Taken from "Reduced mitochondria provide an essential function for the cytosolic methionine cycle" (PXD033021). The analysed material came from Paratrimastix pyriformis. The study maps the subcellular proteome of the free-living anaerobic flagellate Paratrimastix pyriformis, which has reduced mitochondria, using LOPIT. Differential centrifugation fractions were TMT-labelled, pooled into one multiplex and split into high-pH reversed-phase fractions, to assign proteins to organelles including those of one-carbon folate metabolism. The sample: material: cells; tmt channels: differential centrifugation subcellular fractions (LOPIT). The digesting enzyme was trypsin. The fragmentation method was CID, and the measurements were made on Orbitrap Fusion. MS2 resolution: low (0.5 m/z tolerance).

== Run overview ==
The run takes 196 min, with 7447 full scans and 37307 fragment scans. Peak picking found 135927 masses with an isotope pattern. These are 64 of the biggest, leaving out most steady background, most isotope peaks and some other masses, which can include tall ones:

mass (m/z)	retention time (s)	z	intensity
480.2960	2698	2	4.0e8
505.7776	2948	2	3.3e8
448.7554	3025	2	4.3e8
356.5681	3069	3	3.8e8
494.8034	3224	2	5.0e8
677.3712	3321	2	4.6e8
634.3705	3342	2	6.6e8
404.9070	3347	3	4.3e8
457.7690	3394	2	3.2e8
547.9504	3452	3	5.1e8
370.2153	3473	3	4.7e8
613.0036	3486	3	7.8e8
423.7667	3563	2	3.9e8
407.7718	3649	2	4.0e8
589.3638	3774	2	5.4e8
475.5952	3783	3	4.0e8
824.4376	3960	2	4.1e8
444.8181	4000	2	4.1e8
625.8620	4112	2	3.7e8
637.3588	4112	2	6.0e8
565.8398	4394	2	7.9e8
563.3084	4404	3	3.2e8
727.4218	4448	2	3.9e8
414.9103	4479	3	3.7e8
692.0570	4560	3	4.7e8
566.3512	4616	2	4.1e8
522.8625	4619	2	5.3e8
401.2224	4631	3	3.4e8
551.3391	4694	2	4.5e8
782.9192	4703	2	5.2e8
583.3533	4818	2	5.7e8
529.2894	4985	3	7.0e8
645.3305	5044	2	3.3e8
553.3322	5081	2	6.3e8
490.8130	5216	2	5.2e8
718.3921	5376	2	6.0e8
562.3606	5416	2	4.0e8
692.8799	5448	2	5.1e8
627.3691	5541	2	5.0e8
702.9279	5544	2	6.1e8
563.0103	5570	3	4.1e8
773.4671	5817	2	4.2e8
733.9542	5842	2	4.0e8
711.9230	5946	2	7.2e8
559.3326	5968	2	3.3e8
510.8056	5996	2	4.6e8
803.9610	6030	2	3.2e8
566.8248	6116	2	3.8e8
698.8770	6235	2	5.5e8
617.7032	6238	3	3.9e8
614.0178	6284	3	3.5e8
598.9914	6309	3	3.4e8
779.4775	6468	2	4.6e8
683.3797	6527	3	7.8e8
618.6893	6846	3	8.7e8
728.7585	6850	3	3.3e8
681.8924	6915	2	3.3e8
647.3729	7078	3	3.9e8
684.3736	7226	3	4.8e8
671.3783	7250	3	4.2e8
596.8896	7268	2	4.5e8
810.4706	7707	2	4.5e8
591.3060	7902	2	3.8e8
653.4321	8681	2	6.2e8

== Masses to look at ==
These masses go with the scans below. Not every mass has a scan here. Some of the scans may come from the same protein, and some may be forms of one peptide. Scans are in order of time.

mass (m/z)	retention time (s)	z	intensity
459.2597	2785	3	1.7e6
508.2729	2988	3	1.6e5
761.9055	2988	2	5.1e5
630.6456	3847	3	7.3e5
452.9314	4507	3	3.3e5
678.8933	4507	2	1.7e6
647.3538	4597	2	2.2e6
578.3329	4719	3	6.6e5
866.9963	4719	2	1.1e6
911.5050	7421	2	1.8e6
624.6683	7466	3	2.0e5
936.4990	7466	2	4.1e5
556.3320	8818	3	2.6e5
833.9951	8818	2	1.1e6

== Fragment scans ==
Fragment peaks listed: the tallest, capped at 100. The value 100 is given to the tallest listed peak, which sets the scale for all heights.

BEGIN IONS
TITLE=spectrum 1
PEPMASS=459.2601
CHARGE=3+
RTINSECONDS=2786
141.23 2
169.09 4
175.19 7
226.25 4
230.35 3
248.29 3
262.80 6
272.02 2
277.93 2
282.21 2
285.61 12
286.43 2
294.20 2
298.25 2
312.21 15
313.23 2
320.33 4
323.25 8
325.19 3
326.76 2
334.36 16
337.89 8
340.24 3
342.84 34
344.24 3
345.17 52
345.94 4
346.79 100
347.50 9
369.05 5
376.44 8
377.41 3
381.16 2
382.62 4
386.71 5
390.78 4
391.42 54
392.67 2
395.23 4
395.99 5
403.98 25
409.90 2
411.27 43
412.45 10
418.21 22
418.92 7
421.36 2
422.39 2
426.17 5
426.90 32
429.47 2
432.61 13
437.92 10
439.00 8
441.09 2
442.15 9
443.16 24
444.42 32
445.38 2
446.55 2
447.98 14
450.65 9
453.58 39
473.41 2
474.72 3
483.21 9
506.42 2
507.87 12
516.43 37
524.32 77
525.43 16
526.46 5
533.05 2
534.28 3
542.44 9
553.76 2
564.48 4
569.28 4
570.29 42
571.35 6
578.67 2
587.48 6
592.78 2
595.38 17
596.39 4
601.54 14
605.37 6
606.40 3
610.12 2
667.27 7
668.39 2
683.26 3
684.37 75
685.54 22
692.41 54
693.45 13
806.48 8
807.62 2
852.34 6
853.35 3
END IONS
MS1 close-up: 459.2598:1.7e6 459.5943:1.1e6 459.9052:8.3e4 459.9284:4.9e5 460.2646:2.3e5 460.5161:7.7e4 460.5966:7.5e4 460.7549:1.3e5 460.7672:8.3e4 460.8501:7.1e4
What each peak is:
- y1 +R, 175.19
- y2 +H, 312.21
- y3 +V, 411.27
- y4 +L, 524.32
- y5 +A, 595.38
- y5(2+), 298.25
- y6 +P, 692.41
- y6(2+), 346.79
- y7 +N, 806.48
- y7(2+), 403.98
- y9(2+) +PQ, 516.43
- b1 +[+229.1629]-D, 345.17
- b2 +P, 442.15
- b3 +Q, 570.29
- b3(2+), 285.61
- b4 +N, 684.37
- b4(2+), 342.84
- b5(2+) +P, 391.42
- b6(2+) +A, 426.90
- b7(2+) +L, 483.21
- b9(2+) +VH, 601.54
- y2-H2O, 294.20
- prec-H2O(3+), 453.58
- y3 13C, 412.45
- y4 13C, 525.43
- b3 13C, 571.35
- y5 13C, 596.39
- b4 13C, 685.54
- y6 13C, 693.45
- y7 13C, 807.62
Best match: [+229.1629]-DPQNPALVHR (firm)
From: Cilia- and flagella-associated protein 43 (PAPYR_3957, A0ABQ8UL20)

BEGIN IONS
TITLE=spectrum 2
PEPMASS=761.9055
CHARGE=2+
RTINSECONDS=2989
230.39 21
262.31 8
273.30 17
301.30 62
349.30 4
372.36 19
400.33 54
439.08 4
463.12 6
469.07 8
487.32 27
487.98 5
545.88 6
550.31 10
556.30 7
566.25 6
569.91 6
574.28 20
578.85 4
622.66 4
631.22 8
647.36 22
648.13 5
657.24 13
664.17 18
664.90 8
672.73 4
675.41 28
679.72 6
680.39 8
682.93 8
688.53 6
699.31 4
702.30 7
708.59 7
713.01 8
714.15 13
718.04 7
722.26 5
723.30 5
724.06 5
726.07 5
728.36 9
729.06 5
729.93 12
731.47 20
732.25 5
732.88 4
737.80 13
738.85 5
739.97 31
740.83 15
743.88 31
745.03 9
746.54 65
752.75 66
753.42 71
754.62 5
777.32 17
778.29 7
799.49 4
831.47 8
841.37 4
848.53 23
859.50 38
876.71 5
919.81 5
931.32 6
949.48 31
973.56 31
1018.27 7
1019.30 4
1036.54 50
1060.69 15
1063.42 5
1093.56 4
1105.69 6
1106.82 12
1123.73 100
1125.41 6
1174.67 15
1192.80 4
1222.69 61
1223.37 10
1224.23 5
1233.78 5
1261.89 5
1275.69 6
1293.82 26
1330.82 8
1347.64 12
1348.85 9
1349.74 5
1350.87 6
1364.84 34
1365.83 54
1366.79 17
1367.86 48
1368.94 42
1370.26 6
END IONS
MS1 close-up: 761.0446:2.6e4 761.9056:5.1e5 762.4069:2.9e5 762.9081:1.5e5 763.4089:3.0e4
What each peak is:
- y2 +SR, 262.31
- y3 +S, 349.30
- y4 +N, 463.12
- y5 +S, 550.31
- y7 +LN, 777.32
- y8 +A, 848.53
- y9 +T, 949.48
- y10 +S, 1036.54
- y11 +S, 1123.73
- y12 +V, 1222.69
- b1 +[+229.1629]-A, 301.30
- b2 +V, 400.33
- b3 +S, 487.32
- b4 +S, 574.28
- b5 +T, 675.41
- b6 +A, 746.54
- b7 +L, 859.50
- b8 +N, 973.56
- b9 +S, 1060.69
- b10 +N, 1174.67
- b4-H2O, 556.30
- b6-H2O, 728.36
- b12-H2O, 1330.82
- a1, 273.30
- a2, 372.36
- a5 or y6-NH3, 647.36
- prec-H2O(2+), 752.75
- y7 13C, 778.29
Best match: [+229.1629]-AVSSTALNSNSSR (firm)
From: Kinesin-like protein (PAPYR_3258, A0ABQ8UN57)

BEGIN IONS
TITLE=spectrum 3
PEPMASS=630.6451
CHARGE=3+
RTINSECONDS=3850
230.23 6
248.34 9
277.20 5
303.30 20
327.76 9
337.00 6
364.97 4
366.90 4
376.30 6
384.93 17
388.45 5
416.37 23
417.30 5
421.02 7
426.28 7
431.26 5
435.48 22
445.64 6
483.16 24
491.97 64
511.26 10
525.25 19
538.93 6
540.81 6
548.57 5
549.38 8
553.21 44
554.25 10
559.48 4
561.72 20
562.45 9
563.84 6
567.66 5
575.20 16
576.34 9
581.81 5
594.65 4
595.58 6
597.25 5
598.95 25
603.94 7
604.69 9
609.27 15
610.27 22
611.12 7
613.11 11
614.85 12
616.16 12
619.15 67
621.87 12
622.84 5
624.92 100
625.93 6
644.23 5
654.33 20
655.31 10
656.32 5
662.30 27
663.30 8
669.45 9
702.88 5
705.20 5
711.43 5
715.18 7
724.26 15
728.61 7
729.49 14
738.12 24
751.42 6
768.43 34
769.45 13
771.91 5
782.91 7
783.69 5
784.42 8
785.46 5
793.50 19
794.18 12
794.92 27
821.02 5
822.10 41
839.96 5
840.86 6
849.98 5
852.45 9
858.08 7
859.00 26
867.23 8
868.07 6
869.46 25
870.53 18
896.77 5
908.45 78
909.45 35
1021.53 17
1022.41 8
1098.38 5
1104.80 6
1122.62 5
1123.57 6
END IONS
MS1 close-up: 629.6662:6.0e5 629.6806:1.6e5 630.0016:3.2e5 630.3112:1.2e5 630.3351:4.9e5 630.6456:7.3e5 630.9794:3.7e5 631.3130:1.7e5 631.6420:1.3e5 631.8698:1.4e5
What each peak is:
- y2 +QR, 303.30
- y3 +I, 416.37
- y4 +H, 553.21
- y5 +T, 654.33
- y5(2+), 327.76
- y6 +N, 768.43
- y6(2+), 384.93
- y7 +T, 869.46
- y7(2+), 435.48
- y8(2+) +L, 491.97
- y9(2+) +D, 549.38
- y10(2+) +M, 614.85
- b3 +[+229.1629]-SEE, 575.20
- b4 +S, 662.30
- b5 +M, 793.50
- b6 +D, 908.45
- b7 +L, 1021.53
- b7(2+), 511.26
- b8 +T, 1122.62
- b8(2+), 561.72
- b9(2+) +N, 619.15
- b10(2+) +T, 669.45
- b11(2+) +H, 738.12
- y6-NH3, 751.42
- prec-H2O(3+), 624.92
- y3 13C, 417.30
- y4 13C, 554.25
- y5 13C, 655.31
- b4 13C, 663.30
- y6 13C, 769.45
- b6 13C, 909.45
- b7 13C, 1022.41
Best match: [+229.1629]-SEESMDLTNTHIQR (firm)
From: Cilia- and flagella-associated protein 43 (PAPYR_3957, A0ABQ8UL20)

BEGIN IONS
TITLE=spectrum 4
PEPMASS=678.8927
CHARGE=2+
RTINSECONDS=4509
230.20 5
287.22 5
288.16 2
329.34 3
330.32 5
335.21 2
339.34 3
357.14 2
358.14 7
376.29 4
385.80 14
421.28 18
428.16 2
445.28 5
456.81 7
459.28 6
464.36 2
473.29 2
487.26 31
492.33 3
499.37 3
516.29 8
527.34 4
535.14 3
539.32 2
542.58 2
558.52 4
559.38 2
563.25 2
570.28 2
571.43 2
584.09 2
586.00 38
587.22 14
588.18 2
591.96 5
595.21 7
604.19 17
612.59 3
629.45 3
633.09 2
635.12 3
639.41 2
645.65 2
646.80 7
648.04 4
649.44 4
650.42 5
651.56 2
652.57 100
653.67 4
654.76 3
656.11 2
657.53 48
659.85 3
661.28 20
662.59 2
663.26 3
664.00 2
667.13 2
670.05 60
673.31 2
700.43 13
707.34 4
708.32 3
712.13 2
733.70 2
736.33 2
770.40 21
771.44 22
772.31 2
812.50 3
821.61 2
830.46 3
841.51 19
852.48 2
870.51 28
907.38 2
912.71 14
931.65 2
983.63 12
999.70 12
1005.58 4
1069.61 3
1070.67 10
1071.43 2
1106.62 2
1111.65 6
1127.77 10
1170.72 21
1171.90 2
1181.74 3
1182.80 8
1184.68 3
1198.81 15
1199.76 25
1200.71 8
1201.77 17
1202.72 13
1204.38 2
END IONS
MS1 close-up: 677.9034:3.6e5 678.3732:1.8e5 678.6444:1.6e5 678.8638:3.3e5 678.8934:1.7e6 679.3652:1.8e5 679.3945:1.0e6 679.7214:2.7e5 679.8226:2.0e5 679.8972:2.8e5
What each peak is:
- y4, 445.28
- y5 +A, 516.29
- y7 +LA, 700.43
- y8 +A, 771.44
- y9 +V, 870.51
- y10 +E, 999.70
- y11 +A, 1070.67
- b1 +[+229.1629]-G, 287.22
- b2 +A, 358.14
- b3 +E, 487.26
- b4 +V, 586.00
- b5 +A, 657.53
- b6 +L, 770.40
- b7 +A, 841.51
- b8 +A, 912.71
- b9 +A, 983.63
- b10 +Q, 1111.65
- b11 +A, 1182.80
- y3-NH3, 357.14
- a2, 330.32
- a3, 459.28
- a5, 629.45
- prec-H2O(2+), 670.05
- y8 13C, 772.31
Best match: [+229.1629]-GAEVALAAAQAR (firm)
From: Cilia- and flagella-associated protein 43 (PAPYR_3957, A0ABQ8UL20)

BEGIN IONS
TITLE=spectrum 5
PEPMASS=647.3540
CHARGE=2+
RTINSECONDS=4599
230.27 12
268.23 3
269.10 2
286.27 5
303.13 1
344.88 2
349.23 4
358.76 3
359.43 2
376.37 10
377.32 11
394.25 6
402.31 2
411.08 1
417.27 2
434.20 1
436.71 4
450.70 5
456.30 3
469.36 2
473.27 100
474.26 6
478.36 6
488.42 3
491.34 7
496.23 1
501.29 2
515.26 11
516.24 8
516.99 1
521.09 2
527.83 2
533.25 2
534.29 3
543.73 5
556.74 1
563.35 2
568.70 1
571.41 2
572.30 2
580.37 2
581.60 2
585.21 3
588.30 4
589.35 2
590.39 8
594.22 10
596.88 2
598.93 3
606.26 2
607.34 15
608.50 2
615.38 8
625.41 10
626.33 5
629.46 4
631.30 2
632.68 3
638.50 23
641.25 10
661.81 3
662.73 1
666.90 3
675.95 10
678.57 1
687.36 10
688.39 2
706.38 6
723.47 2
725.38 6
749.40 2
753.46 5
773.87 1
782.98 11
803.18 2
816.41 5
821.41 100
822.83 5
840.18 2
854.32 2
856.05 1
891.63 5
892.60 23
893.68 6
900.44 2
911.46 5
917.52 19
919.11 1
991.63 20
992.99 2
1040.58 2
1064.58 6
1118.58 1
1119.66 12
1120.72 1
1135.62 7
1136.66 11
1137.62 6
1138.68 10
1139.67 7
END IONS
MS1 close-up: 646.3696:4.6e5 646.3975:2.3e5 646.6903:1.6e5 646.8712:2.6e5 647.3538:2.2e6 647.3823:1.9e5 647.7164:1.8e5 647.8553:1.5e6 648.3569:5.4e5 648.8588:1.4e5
What each peak is:
- y4, 473.27
- y5 +D, 588.30
- y6 +V, 687.36
- y7 +E, 816.41
- y8 +T, 917.52
- b1 +[+229.1629]-F, 377.32
- b2 +T, 478.36
- b3 +E, 607.34
- b4 +V, 706.38
- b5 +D, 821.41
- b6 +A, 892.60
- b7 +V, 991.63
- b8 +Q, 1119.66
- y4-NH3, 456.30
- a1, 349.23
- prec-H2O(2+), 638.50
- y4 13C, 474.26
- b3 13C, 608.50
- b6 13C, 893.68
- b8 13C, 1120.72
Best match: [+229.1629]-FTEVDAVQR (firm)
From: Cilia- and flagella-associated protein 43 (PAPYR_3957, A0ABQ8UL20)

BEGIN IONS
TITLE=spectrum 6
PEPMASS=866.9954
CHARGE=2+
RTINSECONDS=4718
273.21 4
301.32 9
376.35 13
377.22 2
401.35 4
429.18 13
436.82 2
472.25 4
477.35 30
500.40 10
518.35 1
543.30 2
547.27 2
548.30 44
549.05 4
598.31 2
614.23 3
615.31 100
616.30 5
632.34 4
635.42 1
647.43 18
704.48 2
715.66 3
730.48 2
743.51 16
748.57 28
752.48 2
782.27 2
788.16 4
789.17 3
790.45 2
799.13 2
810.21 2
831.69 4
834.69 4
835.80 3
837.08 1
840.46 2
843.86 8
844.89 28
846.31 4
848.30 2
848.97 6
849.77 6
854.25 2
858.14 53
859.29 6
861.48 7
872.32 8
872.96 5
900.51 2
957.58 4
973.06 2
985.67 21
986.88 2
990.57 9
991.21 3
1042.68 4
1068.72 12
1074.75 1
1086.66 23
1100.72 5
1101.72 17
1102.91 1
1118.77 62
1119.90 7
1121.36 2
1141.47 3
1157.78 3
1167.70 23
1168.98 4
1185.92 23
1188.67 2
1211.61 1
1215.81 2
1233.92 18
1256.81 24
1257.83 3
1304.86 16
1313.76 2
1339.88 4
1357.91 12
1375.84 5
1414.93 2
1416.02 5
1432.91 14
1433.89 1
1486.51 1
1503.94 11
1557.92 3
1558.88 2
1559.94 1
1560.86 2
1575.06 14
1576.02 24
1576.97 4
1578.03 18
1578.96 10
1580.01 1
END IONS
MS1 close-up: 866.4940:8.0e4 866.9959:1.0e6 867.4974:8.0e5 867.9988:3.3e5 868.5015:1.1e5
What each peak is:
- y1 +K[+229.1629], 376.35
- y2 +T, 477.35
- y3 +A, 548.30
- y4 +V, 647.43
- y5 +T, 748.57
- y7 +EL, 990.57
- y8 +Q, 1118.77
- y9 +D, 1233.92
- y10 +A, 1304.86
- y11 +Q, 1432.91
- b1 +[+229.1629]-A, 301.32
- b2 +Q, 429.18
- b3 +A, 500.40
- b4 +D, 615.31
- b5 +Q, 743.51
- b7 +EL, 985.67
- b8 +T, 1086.66
- b10 +VA, 1256.81
- b11 +T, 1357.91
- y8-H2O, 1100.72
- y8-NH3, 1101.72
- b8-H2O, 1068.72
- b9-H2O, 1167.70
- b11-H2O, 1339.88
- a2, 401.35
- a7, 957.58
- a9, 1157.78
- prec-H2O(2+), 858.14
- y1 13C, 377.22
- b4 13C, 616.30
- y8-NH3 13C, 1102.91
- y8 13C, 1119.90
- b10 13C, 1257.83
- y11 13C, 1433.89
Best match: [+229.1629]-AQADQELTVATK[+229.1629] (firm)
From: Cilia- and flagella-associated protein 43 (PAPYR_3957, A0ABQ8UL20)

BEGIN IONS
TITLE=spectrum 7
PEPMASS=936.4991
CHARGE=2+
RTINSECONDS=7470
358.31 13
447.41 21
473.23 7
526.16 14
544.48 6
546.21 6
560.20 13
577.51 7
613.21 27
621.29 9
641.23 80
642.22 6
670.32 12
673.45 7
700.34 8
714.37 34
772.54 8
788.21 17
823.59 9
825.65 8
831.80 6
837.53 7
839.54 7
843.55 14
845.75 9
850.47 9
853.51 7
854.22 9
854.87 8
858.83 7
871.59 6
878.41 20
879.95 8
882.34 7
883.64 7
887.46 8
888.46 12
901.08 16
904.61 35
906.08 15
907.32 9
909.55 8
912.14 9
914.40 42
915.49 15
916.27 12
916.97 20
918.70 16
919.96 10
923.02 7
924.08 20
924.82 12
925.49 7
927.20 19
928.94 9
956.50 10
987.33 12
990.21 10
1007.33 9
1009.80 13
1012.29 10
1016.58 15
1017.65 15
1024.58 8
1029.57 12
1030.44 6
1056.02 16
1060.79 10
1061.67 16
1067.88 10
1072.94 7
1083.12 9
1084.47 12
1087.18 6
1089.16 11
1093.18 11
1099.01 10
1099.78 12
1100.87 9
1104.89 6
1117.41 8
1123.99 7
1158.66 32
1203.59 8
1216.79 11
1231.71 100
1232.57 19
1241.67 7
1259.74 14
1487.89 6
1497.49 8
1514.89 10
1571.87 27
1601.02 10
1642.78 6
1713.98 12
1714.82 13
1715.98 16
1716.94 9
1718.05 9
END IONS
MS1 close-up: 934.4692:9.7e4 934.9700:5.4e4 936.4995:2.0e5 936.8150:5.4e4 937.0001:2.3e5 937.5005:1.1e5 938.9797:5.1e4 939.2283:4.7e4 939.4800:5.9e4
What each peak is:
- y6, 714.37
- y7 +E, 843.55
- y8 +L, 956.50
- y9 +Q, 1084.47
- y10 +F, 1231.71
- y13 +PAD, 1514.89
- y14 +G, 1571.87
- b2 +[+229.1629]-AG, 358.31
- b4 +PA, 526.16
- b5 +D, 641.23
- b6 +F, 788.21
- b8 +QL, 1029.57
- b9 +E, 1158.66
- b10 +T, 1259.74
- b12 +PM, 1487.89
- b10-H2O, 1241.67
- y5 or a5, 613.21
- b5 13C, 642.22
- b8 13C, 1030.44
- y10 13C, 1232.57
Best match: [+229.1629]-AGPADFQLETPMLPR (firm)
From: Kinesin-like protein (PAPYR_3258, A0ABQ8UN57)

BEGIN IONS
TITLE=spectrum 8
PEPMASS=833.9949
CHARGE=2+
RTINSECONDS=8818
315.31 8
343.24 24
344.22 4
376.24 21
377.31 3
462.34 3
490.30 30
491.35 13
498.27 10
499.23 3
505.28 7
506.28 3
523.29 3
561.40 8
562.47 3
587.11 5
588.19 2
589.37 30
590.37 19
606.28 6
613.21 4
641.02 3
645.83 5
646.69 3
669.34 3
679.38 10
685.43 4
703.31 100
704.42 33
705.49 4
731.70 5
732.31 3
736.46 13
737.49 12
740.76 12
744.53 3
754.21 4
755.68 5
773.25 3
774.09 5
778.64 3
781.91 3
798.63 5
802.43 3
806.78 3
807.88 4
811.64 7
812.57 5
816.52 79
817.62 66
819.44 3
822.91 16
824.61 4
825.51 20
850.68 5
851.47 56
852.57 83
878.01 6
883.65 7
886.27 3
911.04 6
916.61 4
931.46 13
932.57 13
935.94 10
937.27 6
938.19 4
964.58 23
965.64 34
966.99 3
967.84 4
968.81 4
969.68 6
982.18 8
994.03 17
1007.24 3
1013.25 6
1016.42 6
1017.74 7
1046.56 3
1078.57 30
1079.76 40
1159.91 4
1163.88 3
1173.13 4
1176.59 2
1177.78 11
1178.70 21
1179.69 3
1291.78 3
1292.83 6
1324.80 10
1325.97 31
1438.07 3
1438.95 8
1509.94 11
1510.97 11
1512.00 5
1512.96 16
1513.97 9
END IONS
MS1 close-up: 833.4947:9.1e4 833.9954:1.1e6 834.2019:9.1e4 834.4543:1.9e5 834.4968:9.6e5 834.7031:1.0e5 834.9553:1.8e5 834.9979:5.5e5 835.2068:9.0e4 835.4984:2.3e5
What each peak is:
- y1 +K[+229.1629], 376.24
- y2 +E, 505.28
- y3 +T, 606.28
- y4 +P, 703.31
- y5 +L, 816.52
- y6 +D, 931.46
- y7 +F, 1078.57
- y8 +V, 1177.78
- y9 +F, 1324.80
- b1 +[+229.1629]-L, 343.24
- b2 +F, 490.30
- b3 +V, 589.37
- b4 +F, 736.46
- b5 +D, 851.47
- b6 +L, 964.58
- b9 +PTE, 1291.78
- y4-H2O, 685.43
- a1, 315.31
- a2, 462.34
- a3, 561.40
- y1 13C, 377.31
- b2 13C, 491.35
- y2 13C, 506.28
- y4 13C, 704.42
Best match: [+229.1629]-LFVFDLPTEK[+229.1629] (firm)
From: Cilia- and flagella-associated protein 43 (PAPYR_3957, A0ABQ8UL20)

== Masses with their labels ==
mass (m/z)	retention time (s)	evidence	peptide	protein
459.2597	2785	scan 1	[+229.1629]-DPQNPALVHR	Cilia- and flagella-associated protein 43 (A0ABQ8UL20)
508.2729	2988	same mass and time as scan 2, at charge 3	[+229.1629]-AVSSTALNSNSSR	Kinesin-like protein (A0ABQ8UN57)
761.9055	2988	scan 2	[+229.1629]-AVSSTALNSNSSR	Kinesin-like protein (A0ABQ8UN57)
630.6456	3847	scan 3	[+229.1629]-SEESMDLTNTHIQR	Cilia- and flagella-associated protein 43 (A0ABQ8UL20)
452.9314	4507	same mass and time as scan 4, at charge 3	[+229.1629]-GAEVALAAAQAR	Cilia- and flagella-associated protein 43 (A0ABQ8UL20)
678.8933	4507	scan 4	[+229.1629]-GAEVALAAAQAR	Cilia- and flagella-associated protein 43 (A0ABQ8UL20)
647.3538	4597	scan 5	[+229.1629]-FTEVDAVQR	Cilia- and flagella-associated protein 43 (A0ABQ8UL20)
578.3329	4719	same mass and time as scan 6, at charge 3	[+229.1629]-AQADQELTVATK[+229.1629]	Cilia- and flagella-associated protein 43 (A0ABQ8UL20)
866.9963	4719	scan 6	[+229.1629]-AQADQELTVATK[+229.1629]	Cilia- and flagella-associated protein 43 (A0ABQ8UL20)
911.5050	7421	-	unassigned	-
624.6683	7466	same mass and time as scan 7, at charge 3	[+229.1629]-AGPADFQLETPMLPR	Kinesin-like protein (A0ABQ8UN57)
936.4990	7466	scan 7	[+229.1629]-AGPADFQLETPMLPR	Kinesin-like protein (A0ABQ8UN57)
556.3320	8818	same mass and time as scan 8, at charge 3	[+229.1629]-LFVFDLPTEK[+229.1629]	Cilia- and flagella-associated protein 43 (A0ABQ8UL20)
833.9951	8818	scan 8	[+229.1629]-LFVFDLPTEK[+229.1629]	Cilia- and flagella-associated protein 43 (A0ABQ8UL20)

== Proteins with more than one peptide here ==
- Scans 1, 3, 4, 5, 6 and 8: 6 peptides of Cilia- and flagella-associated protein 43 (PAPYR_3957, A0ABQ8UL20). These scans cover residues 69-78, 513-522, 612-625, 1425-1433, 1552-1563 and 1601-1612 of its 1936 residues.
- Scans 2 and 7: 2 peptides of Kinesin-like protein (PAPYR_3258, A0ABQ8UN57). These scans cover residues 210-224 and 295-307 of its 439 residues.